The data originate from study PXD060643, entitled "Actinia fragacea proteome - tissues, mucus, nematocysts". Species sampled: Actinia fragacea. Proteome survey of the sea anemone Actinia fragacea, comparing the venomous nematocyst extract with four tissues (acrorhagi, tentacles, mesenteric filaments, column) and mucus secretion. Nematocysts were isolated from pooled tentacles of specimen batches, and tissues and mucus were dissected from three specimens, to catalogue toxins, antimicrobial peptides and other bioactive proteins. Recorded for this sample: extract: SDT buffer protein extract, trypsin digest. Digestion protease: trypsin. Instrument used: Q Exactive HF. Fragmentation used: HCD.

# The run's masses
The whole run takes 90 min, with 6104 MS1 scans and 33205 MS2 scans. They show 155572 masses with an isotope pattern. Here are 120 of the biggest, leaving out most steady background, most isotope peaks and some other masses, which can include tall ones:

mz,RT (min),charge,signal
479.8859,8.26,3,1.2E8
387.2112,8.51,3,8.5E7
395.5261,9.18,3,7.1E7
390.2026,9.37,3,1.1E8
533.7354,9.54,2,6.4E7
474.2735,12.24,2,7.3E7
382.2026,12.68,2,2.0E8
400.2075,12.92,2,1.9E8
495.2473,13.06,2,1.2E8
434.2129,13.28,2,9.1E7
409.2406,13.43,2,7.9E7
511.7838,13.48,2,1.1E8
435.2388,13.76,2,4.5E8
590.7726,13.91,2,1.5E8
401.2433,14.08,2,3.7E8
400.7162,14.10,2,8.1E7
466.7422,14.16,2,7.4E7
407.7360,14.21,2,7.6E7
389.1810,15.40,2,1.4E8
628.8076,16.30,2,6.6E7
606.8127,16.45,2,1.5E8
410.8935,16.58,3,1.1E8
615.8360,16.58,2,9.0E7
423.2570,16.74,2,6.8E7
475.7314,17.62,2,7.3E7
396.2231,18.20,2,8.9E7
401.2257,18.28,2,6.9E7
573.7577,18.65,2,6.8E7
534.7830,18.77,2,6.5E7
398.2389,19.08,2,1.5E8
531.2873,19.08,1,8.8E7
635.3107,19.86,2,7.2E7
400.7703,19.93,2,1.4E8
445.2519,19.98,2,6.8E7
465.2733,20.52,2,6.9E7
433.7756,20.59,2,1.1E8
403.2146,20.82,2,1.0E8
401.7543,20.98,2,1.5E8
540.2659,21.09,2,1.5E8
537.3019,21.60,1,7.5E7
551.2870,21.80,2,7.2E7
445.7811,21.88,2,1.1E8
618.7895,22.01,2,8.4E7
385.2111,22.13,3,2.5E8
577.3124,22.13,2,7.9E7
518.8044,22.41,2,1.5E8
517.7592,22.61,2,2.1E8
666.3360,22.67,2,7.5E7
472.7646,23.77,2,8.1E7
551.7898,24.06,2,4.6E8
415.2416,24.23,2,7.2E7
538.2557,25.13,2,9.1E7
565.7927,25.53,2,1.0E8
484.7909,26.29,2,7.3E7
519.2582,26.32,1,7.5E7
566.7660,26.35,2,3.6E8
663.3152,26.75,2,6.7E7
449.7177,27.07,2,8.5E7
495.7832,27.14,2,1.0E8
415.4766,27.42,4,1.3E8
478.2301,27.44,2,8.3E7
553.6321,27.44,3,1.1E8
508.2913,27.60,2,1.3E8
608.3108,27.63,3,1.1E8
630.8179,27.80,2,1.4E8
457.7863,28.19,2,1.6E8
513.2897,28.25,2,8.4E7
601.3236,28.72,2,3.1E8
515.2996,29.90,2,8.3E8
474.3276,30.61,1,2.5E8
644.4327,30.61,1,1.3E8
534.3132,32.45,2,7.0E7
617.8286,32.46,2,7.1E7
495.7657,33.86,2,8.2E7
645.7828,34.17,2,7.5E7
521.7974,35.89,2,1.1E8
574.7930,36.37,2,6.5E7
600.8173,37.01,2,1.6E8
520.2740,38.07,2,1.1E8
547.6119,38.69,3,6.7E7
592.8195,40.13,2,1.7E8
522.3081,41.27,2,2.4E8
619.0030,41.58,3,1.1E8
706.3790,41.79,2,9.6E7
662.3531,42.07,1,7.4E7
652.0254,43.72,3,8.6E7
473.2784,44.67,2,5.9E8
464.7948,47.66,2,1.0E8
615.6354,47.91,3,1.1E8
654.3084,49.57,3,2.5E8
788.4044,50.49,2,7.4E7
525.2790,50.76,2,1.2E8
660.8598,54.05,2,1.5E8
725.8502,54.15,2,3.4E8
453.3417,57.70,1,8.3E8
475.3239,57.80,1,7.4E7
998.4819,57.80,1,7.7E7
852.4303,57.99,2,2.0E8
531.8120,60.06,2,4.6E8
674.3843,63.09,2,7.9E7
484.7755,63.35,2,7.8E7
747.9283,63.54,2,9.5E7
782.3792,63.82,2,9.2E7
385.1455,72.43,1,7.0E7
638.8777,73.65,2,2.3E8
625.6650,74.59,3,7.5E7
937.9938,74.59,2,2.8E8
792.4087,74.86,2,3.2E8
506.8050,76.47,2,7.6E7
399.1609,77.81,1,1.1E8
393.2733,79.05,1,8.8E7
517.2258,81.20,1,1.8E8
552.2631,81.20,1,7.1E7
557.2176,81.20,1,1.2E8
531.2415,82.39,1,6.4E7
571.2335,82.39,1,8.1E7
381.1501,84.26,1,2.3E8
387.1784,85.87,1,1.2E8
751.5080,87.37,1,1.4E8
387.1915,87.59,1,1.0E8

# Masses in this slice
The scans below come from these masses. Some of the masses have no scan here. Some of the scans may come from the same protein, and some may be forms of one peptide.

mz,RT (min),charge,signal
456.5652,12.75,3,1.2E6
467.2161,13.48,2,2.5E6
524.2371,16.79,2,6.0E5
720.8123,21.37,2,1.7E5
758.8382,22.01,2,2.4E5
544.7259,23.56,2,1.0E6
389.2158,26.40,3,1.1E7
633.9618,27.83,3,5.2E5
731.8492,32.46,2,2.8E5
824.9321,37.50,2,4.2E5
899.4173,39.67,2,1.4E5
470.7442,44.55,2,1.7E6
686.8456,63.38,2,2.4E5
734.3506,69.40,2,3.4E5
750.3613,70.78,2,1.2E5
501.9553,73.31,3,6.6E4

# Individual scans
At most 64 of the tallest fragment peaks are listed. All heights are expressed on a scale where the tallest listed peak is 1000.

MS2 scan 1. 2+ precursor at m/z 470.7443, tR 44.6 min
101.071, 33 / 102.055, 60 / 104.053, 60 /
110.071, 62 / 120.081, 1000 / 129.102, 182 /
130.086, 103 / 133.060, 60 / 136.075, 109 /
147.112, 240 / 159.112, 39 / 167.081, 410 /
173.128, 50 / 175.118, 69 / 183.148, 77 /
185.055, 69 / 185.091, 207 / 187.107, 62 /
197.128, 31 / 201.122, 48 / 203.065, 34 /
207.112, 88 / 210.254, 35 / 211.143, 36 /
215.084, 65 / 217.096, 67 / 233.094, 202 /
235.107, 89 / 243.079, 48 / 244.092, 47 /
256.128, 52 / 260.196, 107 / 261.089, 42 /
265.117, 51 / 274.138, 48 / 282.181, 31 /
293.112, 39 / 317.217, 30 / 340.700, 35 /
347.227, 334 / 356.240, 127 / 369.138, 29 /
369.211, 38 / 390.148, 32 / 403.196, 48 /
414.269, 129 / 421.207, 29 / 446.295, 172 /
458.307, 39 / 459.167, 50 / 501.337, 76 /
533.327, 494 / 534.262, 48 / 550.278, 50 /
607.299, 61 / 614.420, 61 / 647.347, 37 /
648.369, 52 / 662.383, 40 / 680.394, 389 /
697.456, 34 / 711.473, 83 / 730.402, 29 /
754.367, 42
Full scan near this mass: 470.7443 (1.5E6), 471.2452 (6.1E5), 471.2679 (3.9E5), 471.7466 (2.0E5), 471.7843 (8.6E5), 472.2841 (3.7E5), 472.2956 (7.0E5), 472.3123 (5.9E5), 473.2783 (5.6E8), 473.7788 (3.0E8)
Proposed peptides: {"EMFSVSLK": "99%"}
Source protein: Sushi, von Willebrand factor type A, EGF and pentraxin domain-containing protein 1-like (LOC116298780, A0A6P8ID34, Actinia tenebrosa)
What each peak is:
102.055  a1
104.053  immonium M
120.081  immonium F
129.102  y1-H2O
130.086  y1-NH3
147.112  y1
159.112  SV-CO internal
173.128  SL-CO internal
187.107  SV internal
201.122  SL internal
207.112  FS-CO internal
217.096  FS-H2O internal
233.094  a2
235.107  FS internal
243.079  b2-H2O
256.128  SVS-H2O internal
260.196  y2
261.089  b2
274.138  SVS internal
340.700  y6++
347.227  y3
390.148  b3-H2O
421.207  FSVS internal
446.295  y4
533.327  y5
662.383  y6-H2O
680.394  y6

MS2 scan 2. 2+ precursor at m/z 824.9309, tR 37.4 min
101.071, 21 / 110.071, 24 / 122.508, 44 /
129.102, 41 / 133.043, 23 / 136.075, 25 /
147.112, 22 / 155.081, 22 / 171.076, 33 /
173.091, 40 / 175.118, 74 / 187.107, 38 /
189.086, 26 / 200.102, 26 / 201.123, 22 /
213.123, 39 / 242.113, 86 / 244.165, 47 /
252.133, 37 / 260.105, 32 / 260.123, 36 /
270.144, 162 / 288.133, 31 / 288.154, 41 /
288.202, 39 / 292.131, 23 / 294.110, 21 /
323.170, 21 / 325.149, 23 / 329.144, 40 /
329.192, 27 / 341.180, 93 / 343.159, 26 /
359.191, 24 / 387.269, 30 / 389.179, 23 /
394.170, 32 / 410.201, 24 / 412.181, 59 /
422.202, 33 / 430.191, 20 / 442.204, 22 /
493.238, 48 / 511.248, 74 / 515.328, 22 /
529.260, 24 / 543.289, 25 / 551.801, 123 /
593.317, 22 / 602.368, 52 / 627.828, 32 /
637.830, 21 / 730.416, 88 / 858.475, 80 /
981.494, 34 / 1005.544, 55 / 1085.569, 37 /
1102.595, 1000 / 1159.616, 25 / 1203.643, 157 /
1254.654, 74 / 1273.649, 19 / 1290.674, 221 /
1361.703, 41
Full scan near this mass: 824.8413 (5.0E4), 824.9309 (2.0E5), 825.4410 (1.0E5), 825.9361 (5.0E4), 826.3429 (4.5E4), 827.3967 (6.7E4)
Proposed peptides: {"VSTASTPFQQSQVIR": "99%"}
Source protein: Sushi, von Willebrand factor type A, EGF and pentraxin domain-containing protein 1-like (LOC116298780, A0A6P8ID34, Actinia tenebrosa)
What each peak is:
101.071  immonium Q
155.081  TA-H2O internal
171.076  ST-H2O internal
173.091  TA internal
175.118  y1
187.107  b2
189.086  ST internal
242.113  STA-H2O internal
260.123  STA internal
270.144  b3-H2O
288.154  b3
288.202  y2
341.180  b4-H2O
359.191  b4
387.269  y3
515.328  y4
529.260  b6-H2O
543.289  y9-NH3++
551.801  y9++
593.317  y10-H2O++
730.416  y6
858.475  y7
1005.544  y8
1085.569  y9-NH3
1102.595  y9
1203.643  y10
1273.649  y11-NH3
1290.674  y11
1361.703  y12

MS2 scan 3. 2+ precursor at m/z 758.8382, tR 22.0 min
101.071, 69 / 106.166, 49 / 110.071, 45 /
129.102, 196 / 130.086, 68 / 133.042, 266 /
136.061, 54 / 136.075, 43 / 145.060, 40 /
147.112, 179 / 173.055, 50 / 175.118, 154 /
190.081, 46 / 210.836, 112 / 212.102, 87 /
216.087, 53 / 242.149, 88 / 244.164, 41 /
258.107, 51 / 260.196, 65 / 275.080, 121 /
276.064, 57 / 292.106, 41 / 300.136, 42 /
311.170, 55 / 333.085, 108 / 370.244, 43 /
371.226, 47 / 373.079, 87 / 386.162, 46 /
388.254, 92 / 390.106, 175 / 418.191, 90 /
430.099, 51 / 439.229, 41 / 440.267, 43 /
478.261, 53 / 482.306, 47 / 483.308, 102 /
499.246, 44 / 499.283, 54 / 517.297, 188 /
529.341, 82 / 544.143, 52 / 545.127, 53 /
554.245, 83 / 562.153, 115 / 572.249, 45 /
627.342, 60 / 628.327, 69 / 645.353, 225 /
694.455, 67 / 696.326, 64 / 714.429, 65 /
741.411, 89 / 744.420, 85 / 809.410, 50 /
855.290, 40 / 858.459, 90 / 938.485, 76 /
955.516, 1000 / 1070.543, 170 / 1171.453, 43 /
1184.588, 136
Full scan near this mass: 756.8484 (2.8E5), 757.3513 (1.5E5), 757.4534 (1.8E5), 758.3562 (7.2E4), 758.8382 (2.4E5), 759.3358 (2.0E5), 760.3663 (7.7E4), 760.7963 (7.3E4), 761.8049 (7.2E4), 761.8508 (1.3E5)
Proposed peptides: {"GDC[Carbamidomethyl]NDPNVQEQLK": "99%"}
Source protein: Sushi, von Willebrand factor type A, EGF and pentraxin domain-containing protein 1-like (LOC116298780, A0A6P8ID34, Actinia tenebrosa)
What each peak is:
101.071  immonium Q
129.102  y1-H2O
130.086  y1-NH3
133.042  immonium C(cam)
145.060  a2
147.112  y1
173.055  b2
212.102  PN internal
242.149  QL internal
258.107  QE internal
260.196  y2
275.080  C[Carbamidomethyl]N internal
276.064  DC[Carbamidomethyl] internal
311.170  PNV internal
333.085  b3
370.244  y3-H2O
371.226  y3-NH3
386.162  QEQ internal
388.254  y3
390.106  DC[Carbamidomethyl]N internal
430.099  b4-NH3
439.229  PNVQ internal
478.261  y8++
499.246  QEQL internal
499.283  y4-H2O
517.297  y4
544.143  b5-H2O
545.127  b5-NH3
562.153  b5
627.342  y5-H2O
628.327  y5-NH3
645.353  y5
696.326  PNVQEQ internal
744.420  y6
855.290  b8-NH3
858.459  y7
938.485  y8-NH3
955.516  y8
1070.543  y9
1184.588  y10

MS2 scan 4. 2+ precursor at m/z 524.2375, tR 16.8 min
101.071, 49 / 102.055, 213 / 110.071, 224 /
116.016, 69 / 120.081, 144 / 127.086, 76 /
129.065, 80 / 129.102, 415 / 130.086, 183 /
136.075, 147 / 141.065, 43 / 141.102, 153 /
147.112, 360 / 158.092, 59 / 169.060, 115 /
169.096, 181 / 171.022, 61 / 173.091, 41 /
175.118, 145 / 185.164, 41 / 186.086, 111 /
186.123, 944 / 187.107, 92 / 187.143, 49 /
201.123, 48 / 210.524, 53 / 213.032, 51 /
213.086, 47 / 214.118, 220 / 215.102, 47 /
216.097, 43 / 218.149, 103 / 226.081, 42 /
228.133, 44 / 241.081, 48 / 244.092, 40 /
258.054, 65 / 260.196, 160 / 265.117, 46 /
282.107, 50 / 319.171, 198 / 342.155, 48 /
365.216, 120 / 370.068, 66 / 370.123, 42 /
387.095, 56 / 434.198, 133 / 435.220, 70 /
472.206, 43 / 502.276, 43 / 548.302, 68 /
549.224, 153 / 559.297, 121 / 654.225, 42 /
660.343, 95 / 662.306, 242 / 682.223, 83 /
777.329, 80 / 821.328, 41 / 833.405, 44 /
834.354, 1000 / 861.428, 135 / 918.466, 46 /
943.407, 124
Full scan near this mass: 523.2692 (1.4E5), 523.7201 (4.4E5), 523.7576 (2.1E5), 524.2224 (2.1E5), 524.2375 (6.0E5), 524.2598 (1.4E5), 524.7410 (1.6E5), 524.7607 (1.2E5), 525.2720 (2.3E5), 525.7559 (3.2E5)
Proposed peptides: {"NVGDIDDSGR": "99%"}
Source protein: 40S ribosomal protein S21 (LOC116293629, A0A6P8HPF4, Actinia tenebrosa)
What each peak is:
158.092  y1-NH3
175.118  y1
186.123  a2
214.118  b2
319.171  y3
434.198  y4
549.224  y5
662.306  y6
777.329  y7
834.354  y8

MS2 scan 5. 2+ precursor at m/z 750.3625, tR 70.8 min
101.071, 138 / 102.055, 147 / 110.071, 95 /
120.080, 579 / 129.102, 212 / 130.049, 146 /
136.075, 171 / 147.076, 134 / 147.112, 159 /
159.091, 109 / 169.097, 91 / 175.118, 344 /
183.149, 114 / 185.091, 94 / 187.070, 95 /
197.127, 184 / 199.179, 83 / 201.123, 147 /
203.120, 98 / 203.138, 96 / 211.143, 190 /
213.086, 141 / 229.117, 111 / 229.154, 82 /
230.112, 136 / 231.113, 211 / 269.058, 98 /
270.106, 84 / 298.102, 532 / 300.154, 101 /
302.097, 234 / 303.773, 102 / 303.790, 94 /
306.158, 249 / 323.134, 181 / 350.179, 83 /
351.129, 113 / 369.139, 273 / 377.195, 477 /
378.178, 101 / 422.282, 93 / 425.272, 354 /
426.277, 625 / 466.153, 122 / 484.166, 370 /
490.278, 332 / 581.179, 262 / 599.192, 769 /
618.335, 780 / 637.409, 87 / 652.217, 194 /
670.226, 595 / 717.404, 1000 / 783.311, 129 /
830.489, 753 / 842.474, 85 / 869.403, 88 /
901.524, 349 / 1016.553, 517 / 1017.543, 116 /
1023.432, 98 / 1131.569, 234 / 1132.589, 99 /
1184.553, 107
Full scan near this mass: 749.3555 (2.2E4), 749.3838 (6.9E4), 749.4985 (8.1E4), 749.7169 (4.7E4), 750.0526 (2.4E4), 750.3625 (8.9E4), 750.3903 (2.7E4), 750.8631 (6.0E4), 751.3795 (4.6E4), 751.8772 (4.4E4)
Proposed peptides: {"[Gln->pyro-Glu]-QGEADDALVQIAMR": "99%"}
Source protein: 40S ribosomal protein S21 (LOC116293629, A0A6P8HPF4, Actinia tenebrosa)
What each peak is:
101.071  immonium Q
102.055  immonium E
175.118  y1
187.070  GE internal
270.106  a3
298.102  b3
300.154  DAL internal
302.097  ADD internal
306.158  y2
351.129  b4-H2O
369.139  b4
377.195  y3
466.153  b5-H2O
484.166  b5
490.278  y4
581.179  b6-H2O
599.192  b6
618.335  y5
652.217  b7-H2O
670.226  b7
717.404  y6
783.311  b8
830.489  y7
901.524  y8
1016.553  y9
1131.569  y10

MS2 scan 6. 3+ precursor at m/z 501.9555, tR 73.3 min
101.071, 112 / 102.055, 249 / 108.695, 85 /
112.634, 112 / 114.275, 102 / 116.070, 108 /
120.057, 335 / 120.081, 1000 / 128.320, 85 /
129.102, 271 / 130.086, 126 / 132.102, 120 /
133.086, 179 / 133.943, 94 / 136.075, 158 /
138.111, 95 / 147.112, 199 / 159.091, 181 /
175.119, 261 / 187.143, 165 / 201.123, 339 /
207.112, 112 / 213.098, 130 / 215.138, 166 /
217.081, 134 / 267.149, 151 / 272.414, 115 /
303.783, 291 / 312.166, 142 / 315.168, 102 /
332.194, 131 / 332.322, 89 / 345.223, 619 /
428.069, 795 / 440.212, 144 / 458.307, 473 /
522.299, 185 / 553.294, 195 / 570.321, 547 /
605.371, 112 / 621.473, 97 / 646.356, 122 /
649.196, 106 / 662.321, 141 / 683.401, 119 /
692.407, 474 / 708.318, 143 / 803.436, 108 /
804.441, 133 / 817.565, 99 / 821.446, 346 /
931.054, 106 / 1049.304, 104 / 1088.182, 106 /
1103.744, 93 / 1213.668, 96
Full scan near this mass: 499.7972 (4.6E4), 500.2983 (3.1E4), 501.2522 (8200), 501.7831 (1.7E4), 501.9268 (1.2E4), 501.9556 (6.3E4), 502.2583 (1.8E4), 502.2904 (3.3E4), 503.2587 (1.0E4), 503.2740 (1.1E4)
Proposed peptides: {"KVDNLLESFLGIR": "99%"}
Source protein: PDZ domain-containing protein GIPC1-like (LOC116293059, A0A6P8HKH9, Actinia tenebrosa)
What each peak is:
102.055  immonium E
120.081  immonium F
175.119  y1
345.223  y3
440.212  b4-NH3
458.307  y4
553.294  b5-NH3
570.321  b5
605.371  y5
683.401  b6
692.407  y6
803.436  y7-H2O
821.446  y7

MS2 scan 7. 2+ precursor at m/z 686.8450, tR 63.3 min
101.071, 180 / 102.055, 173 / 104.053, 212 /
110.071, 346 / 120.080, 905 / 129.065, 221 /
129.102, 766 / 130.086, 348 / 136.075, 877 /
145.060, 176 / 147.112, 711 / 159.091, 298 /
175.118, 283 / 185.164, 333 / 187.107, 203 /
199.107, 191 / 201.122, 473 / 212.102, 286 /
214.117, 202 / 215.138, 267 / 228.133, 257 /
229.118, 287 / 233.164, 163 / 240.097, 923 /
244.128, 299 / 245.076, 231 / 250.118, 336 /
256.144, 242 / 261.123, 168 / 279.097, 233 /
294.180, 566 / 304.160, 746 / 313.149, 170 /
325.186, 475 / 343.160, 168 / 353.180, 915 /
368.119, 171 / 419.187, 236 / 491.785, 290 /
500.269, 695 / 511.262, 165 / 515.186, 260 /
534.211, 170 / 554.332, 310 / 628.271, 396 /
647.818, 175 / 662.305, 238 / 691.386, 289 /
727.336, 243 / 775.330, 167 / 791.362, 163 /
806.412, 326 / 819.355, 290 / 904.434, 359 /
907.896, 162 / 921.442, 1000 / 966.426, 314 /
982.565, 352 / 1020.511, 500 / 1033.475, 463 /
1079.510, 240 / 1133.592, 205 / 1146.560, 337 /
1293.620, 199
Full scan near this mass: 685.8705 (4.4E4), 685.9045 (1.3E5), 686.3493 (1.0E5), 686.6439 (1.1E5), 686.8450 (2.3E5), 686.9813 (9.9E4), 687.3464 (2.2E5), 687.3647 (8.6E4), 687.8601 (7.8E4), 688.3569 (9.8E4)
Proposed peptides: {"[Gln->pyro-Glu]-QQLVDDHFLFK": "99%"}
Source protein: Arginine kinase-like (LOC116293837, A0A6P8HWY1, Actinia tenebrosa)
What each peak is:
101.071  immonium Q
110.071  immonium H
120.080  immonium F
129.102  y1-H2O
130.086  y1-NH3
147.112  y1
212.102  a2
240.097  b2
294.180  y2
325.186  a3
353.180  b3
368.119  DDH internal
515.186  DDHF internal
554.332  y4
691.386  y5
791.362  a7
806.412  y6
819.355  b7
921.442  y7
966.426  b8
1020.511  y8
1079.510  b9
1133.592  y9
Looks chimeric with: SGVNYDEFLEELKDDER (3+), giving b2 145.060, y1 175.118, b3 244.128, y2 304.160, y3 419.187, y4 534.211, y5 662.305, y7 904.434, y8 1033.475, y9 1146.560, y10 1293.620

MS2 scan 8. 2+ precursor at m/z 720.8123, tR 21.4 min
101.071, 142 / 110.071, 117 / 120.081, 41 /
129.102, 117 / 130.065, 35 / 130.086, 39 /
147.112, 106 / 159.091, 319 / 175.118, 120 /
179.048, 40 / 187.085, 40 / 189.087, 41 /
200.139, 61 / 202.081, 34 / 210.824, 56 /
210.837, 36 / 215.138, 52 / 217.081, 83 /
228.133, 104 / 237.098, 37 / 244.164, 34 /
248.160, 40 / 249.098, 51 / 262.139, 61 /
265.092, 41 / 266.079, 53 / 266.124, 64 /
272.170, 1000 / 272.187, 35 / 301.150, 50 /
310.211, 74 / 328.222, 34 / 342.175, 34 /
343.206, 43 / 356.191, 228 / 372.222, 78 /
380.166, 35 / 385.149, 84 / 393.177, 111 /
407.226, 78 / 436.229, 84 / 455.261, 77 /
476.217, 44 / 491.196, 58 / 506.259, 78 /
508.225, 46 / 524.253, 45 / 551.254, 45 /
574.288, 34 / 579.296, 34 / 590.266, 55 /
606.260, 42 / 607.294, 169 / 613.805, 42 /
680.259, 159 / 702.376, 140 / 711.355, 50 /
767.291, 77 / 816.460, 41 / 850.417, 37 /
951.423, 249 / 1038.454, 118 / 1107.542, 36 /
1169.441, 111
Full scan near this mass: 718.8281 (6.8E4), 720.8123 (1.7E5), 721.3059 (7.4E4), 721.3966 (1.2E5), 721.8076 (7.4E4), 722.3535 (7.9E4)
Proposed peptides: {"DTWSPTNDHDPR": "99%"}
Source protein: Sushi, von Willebrand factor type A, EGF and pentraxin domain-containing protein 1-like (LOC116298780, A0A6P8ID34, Actinia tenebrosa)
What each peak is:
110.071  immonium H
159.091  immonium W
175.118  y1
189.087  a2
217.081  b2
272.170  y2
385.149  b3-H2O
476.217  y8++
524.253  y4
680.259  PTNDHD internal
951.423  y8
1038.454  y9
1169.441  b10

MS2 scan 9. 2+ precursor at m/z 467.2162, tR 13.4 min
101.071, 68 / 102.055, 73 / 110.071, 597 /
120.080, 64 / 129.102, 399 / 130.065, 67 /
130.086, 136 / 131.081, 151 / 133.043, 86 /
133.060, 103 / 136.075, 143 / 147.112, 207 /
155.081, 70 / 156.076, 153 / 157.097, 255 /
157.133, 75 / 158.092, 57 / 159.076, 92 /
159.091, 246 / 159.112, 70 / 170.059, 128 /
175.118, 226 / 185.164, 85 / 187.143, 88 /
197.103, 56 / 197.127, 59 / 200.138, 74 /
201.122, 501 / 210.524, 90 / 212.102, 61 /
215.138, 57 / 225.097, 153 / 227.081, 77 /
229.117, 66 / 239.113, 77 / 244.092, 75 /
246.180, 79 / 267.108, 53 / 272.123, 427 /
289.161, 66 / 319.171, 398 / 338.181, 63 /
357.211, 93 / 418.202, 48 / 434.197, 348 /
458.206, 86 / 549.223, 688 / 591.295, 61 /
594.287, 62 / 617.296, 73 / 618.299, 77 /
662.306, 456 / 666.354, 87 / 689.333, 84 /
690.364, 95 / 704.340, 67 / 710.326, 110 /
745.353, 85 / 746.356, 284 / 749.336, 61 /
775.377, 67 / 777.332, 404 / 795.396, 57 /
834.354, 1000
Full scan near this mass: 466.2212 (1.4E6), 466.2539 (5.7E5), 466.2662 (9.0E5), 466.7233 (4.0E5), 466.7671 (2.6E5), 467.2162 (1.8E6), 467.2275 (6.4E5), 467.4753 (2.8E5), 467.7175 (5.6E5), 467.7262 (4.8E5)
Relative to scan 4, the neutral mass is about 114.04 Da lighter. Recurring here: scan 4's y1, y3, y4, y5, y6, y7 and y8.
Proposed peptides: {"VGDIDDSGR": "99%"}
Source protein: 40S ribosomal protein S21 (LOC116293629, A0A6P8HPF4, Actinia tenebrosa)
What each peak is:
129.102  a2
157.097  b2
158.092  y1-NH3
175.118  y1
201.122  DI-CO internal
229.117  DI internal
272.123  b3
319.171  y3
434.197  y4
458.206  prec-H2O++
549.223  y5
662.306  y6
777.332  y7
834.354  y8

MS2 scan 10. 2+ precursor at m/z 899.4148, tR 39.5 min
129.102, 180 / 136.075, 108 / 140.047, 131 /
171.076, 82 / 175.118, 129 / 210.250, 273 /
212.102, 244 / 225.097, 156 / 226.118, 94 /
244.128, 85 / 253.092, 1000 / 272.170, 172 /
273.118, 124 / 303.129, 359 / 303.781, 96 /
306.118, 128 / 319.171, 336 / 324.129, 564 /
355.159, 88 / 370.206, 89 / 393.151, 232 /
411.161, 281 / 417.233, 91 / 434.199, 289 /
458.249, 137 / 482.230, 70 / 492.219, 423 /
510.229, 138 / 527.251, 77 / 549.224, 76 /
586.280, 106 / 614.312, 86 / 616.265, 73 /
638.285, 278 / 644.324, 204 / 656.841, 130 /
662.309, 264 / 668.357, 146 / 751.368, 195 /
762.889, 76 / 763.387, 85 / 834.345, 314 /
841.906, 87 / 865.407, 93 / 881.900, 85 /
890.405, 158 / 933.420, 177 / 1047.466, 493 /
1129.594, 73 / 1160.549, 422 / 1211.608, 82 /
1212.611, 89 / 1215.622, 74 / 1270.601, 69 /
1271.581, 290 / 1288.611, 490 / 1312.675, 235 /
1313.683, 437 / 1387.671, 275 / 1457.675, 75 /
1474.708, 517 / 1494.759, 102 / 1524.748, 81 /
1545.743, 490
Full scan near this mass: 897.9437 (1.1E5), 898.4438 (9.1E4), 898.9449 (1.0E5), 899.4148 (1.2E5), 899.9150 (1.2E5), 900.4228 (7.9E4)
Relative to scan 4, this peptide measures about 750.35 Da heavier. The peaks in common include that scan's y1, y3, y4, y5 and y6.
Proposed peptides: {"DHASVQLNVGDIDDSGR": "90%"}
Source protein: 40S ribosomal protein S21 (LOC116293629, A0A6P8HPF4, Actinia tenebrosa)
What each peak is:
175.118  y1
225.097  a2
253.092  b2
306.118  b3-H2O
319.171  y3
324.129  b3
393.151  b4-H2O
411.161  b4
434.199  y4
492.219  b5-H2O
510.229  b5
549.224  y5
638.285  b6
662.309  y6
751.368  b7
841.906  y16++
865.407  b8
890.405  prec-H2O++
933.420  y9
1047.466  y10
1160.549  y11
1270.601  y12-H2O
1271.581  y12-NH3
1288.611  y12
1387.671  y13
1457.675  y14-NH3
1474.708  y14
1545.743  y15

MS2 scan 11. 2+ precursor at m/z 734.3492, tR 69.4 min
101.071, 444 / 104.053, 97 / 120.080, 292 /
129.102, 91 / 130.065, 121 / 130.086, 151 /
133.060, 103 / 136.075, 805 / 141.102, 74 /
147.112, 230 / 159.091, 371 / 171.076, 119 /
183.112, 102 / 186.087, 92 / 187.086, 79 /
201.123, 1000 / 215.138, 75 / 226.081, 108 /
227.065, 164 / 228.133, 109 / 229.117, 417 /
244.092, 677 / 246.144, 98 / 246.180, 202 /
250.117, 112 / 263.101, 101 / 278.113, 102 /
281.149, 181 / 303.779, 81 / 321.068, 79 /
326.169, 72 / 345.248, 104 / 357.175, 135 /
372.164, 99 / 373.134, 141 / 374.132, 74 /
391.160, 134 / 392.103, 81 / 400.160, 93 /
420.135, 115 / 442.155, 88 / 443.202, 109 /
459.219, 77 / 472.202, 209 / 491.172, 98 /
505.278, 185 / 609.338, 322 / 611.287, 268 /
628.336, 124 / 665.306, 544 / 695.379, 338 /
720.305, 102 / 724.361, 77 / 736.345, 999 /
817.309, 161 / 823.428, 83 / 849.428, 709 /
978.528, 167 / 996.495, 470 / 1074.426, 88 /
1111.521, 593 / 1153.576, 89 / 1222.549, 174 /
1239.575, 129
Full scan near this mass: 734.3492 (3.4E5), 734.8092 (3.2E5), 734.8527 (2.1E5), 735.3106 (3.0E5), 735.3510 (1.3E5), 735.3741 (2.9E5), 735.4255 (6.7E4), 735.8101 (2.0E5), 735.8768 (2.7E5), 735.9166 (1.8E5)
Proposed peptides: {"DLQDFLAC[Carbamidomethyl]C[Carbamidomethyl]VVK": "99%"}
Source protein: STE20-like serine/threonine-protein kinase isoform X1 (LOC116304580, A0A6P8IVR7, Actinia tenebrosa)
What each peak is:
101.071  immonium Q
120.080  immonium F
129.102  y1-H2O
130.086  y1-NH3
147.112  y1
201.123  a2
229.117  b2
244.092  QD internal
246.180  y2
263.101  DF internal
321.068  C[Carbamidomethyl]C[Carbamidomethyl] internal
345.248  y3
357.175  b3
391.160  QDF internal
392.103  AC[Carbamidomethyl]C[Carbamidomethyl] internal
420.135  C[Carbamidomethyl]C[Carbamidomethyl]V internal
472.202  b4
491.172  AC[Carbamidomethyl]C[Carbamidomethyl]V internal
505.278  y4
611.287  y10-H2O++
665.306  y5
736.345  y6
849.428  y7
996.495  y8
1111.521  y9
1222.549  y10-NH3
1239.575  y10

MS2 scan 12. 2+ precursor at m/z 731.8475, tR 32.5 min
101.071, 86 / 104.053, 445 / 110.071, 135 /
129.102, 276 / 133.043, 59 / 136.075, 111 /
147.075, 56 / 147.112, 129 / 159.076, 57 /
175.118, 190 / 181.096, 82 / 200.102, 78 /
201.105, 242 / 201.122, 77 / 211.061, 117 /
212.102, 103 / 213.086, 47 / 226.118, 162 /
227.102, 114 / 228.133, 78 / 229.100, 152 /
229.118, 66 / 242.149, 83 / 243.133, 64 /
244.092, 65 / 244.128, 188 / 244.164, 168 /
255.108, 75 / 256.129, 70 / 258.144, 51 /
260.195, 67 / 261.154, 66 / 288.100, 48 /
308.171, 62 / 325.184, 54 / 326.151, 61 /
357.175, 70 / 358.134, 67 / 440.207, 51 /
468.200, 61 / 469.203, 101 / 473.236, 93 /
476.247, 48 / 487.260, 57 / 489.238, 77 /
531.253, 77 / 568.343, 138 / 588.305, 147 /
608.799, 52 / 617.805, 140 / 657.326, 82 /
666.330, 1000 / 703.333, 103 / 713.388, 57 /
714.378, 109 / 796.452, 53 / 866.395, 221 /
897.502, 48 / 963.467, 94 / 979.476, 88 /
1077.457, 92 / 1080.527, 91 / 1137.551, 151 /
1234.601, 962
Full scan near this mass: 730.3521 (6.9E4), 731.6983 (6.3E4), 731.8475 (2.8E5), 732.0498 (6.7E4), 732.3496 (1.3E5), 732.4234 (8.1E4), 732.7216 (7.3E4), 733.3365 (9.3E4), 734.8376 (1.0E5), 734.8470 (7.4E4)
Proposed peptides: {"MPPGTIYDTTNPR": "99%"}
Source protein: Sushi, von Willebrand factor type A, EGF and pentraxin domain-containing protein 1-like (LOC116298780, A0A6P8ID34, Actinia tenebrosa)
What each peak is:
104.053  immonium M
136.075  immonium Y
159.076  GT internal
175.118  y1
201.105  a2
212.102  NP internal
229.100  b2
256.129  PGT internal
326.151  b3
487.260  y4
588.305  y5
608.799  y11-H2O++
617.805  y11++
657.326  y12-H2O++
666.330  y12++
703.333  y6
866.395  y7
979.476  y8
1080.527  y9
1137.551  y10
1234.601  y11

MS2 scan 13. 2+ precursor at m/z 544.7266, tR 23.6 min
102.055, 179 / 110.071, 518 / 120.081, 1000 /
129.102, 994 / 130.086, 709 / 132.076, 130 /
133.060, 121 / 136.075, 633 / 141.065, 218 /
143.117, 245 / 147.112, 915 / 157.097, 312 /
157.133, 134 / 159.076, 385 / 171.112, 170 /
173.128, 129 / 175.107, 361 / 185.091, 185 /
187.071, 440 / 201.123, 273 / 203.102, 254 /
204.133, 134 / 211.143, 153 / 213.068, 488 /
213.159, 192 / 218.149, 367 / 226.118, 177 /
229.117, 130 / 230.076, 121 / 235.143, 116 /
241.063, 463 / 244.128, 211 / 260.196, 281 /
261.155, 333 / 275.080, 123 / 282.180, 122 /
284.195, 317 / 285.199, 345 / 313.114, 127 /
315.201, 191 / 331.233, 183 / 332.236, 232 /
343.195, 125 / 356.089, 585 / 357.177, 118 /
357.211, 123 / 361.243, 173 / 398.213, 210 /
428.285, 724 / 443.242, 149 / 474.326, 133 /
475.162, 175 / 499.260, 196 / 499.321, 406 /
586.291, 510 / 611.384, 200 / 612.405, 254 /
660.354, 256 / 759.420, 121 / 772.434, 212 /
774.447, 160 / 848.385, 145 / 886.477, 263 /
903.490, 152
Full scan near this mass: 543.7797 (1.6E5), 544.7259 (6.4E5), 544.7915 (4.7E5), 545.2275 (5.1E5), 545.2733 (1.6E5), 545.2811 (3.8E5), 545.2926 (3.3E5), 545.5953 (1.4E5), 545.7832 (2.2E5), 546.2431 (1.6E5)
Proposed peptides: {"C[Pyro-carbamidomethyl]PDFSTHNK": "75%"}
Source protein: a variant or close relative of Sushi, von Willebrand factor type A, EGF and pentraxin domain-containing protein 1-like (LOC116298780, A0A6P8ID34, Actinia tenebrosa), if the peptide is right
What each peak is:
110.071  immonium H
120.081  immonium F
129.102  y1-H2O
130.086  y1-NH3
147.112  y1
213.068  a2
241.063  b2
244.128  y2-NH3
261.155  y2
356.089  b3
398.213  y3
499.260  y4
586.291  y5
848.385  y7

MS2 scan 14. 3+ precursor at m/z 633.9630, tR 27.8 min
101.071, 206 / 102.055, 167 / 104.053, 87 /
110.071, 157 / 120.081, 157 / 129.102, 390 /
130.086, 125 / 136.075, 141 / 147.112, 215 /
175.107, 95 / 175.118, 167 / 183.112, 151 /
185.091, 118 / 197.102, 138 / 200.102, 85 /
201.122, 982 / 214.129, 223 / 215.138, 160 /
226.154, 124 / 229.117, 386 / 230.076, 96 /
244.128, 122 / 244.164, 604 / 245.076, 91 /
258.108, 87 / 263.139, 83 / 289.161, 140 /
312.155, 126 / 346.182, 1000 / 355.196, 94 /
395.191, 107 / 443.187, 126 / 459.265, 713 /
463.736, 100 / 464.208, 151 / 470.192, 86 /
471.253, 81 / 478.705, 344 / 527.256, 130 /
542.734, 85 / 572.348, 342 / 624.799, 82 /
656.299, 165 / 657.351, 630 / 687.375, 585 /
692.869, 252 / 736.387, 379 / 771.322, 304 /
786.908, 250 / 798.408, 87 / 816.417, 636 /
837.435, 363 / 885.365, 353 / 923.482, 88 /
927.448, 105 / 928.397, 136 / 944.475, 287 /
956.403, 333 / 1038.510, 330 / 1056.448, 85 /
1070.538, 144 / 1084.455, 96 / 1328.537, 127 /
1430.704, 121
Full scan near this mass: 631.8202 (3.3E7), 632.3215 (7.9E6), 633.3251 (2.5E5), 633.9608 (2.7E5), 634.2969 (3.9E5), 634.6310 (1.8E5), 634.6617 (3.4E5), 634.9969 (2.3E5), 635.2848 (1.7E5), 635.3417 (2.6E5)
Proposed peptides: {"GRPSEEDNAQEDLLGGGR": "99%"}
Source protein: Serine/threonine-protein kinase 25-like isoform X1 (LOC116299589, A0A6P8I6D4, Actinia tenebrosa)
What each peak is:
101.071  immonium Q
102.055  immonium E
175.118  y1
185.091  PS internal
197.102  b2-NH3
200.102  AQ internal
201.122  DL-CO internal
214.129  b2
229.117  DL internal
230.076  DN internal
245.076  ED internal
258.108  QE internal
289.161  y3
346.182  y4
443.187  b8++
459.265  y5
463.736  y9-H2O++
470.192  b9-NH3++
478.705  b9++
527.256  b5
542.734  b10++
572.348  y6
656.299  b6
687.375  y7
771.322  b7
798.408  y8-H2O
816.417  y8
885.365  b8
927.448  y9-NH3
944.475  y9
956.403  b9
1084.455  b10
1328.537  b12

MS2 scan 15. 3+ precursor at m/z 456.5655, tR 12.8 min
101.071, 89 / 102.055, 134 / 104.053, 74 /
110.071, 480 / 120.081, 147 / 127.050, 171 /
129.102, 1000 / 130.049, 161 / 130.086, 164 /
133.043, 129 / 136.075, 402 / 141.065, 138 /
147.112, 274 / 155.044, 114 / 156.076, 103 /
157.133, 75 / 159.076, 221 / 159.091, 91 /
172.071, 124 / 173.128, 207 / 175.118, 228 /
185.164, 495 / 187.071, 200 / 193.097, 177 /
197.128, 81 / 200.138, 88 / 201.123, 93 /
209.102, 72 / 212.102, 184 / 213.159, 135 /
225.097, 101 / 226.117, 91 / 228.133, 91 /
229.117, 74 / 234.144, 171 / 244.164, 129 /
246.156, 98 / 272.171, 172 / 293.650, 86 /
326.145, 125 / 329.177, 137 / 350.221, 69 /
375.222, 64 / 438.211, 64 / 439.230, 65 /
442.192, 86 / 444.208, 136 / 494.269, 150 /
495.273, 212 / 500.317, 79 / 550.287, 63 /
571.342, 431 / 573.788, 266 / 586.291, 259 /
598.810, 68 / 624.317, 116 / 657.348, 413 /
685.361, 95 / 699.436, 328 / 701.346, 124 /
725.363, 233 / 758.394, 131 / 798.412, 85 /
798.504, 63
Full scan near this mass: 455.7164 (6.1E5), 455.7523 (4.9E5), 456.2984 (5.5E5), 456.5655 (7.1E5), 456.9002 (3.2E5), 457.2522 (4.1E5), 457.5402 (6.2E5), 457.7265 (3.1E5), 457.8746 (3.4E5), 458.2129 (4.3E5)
Proposed peptides: {"GNPNNLTPC[Carbamidomethyl]KPR": "90%"}
Source protein: Sushi, von Willebrand factor type A, EGF and pentraxin domain-containing protein 1-like (LOC116298780, A0A6P8ID34, Actinia tenebrosa)
What each peak is:
133.043  immonium C(cam)
155.044  b2-NH3
172.071  b2
175.118  y1
272.171  y2
329.177  y5++
550.287  y9++
598.810  y10++
657.348  y5
758.394  y6

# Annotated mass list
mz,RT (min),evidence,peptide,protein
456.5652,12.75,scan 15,GNPNNLTPC[Carbamidomethyl]KPR,"Sushi, von Willebrand factor type A, EGF and pentraxin domain-containing protein 1-like (A0A6P8ID34)"
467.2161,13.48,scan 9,VGDIDDSGR,40S ribosomal protein S21 (A0A6P8HPF4)
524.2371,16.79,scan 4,NVGDIDDSGR,40S ribosomal protein S21 (A0A6P8HPF4)
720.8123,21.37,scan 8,DTWSPTNDHDPR,"Sushi, von Willebrand factor type A, EGF and pentraxin domain-containing protein 1-like (A0A6P8ID34)"
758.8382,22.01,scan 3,GDC[Carbamidomethyl]NDPNVQEQLK,"Sushi, von Willebrand factor type A, EGF and pentraxin domain-containing protein 1-like (A0A6P8ID34)"
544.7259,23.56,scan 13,C[Pyro-carbamidomethyl]PDFSTHNK (uncertain),"a variant or close relative of Sushi, von Willebrand factor type A, EGF and pentraxin domain-containing protein 1-like (A0A6P8ID34), if the peptide is right"
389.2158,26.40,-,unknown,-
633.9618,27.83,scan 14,GRPSEEDNAQEDLLGGGR,Serine/threonine-protein kinase 25-like isoform X1 (A0A6P8I6D4)
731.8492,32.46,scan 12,MPPGTIYDTTNPR,"Sushi, von Willebrand factor type A, EGF and pentraxin domain-containing protein 1-like (A0A6P8ID34)"
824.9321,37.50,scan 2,VSTASTPFQQSQVIR,"Sushi, von Willebrand factor type A, EGF and pentraxin domain-containing protein 1-like (A0A6P8ID34)"
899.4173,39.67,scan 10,DHASVQLNVGDIDDSGR,40S ribosomal protein S21 (A0A6P8HPF4)
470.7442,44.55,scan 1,EMFSVSLK,"Sushi, von Willebrand factor type A, EGF and pentraxin domain-containing protein 1-like (A0A6P8ID34)"
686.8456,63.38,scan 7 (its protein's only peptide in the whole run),[Gln->pyro-Glu]-QQLVDDHFLFK,Arginine kinase-like (A0A6P8HWY1) (rests on one peptide)
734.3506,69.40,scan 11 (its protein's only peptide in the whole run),DLQDFLAC[Carbamidomethyl]C[Carbamidomethyl]VVK,STE20-like serine/threonine-protein kinase isoform X1 (A0A6P8IVR7) (rests on one peptide)
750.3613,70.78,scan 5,[Gln->pyro-Glu]-QGEADDALVQIAMR,40S ribosomal protein S21 (A0A6P8HPF4)
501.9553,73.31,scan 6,KVDNLLESFLGIR,PDZ domain-containing protein GIPC1-like (A0A6P8HKH9)

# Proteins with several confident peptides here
- Scans 1, 2, 3, 8, 12 and 15: 6 peptides of Sushi, von Willebrand factor type A, EGF and pentraxin domain-containing protein 1-like (LOC116298780, A0A6P8ID34, Actinia tenebrosa). These scans cover residues 332-343, 517-529, 593-600, 777-788, 815-827 and 1488-1502 of its 2632 residues. Scan 13 may belong here too.
- Scans 4, 5, 9 and 10: 4 peptides of 40S ribosomal protein S21 (LOC116293629, A0A6P8HPF4, Actinia tenebrosa). These scans cover residues 28-44 and 61-74 of its 84 residues.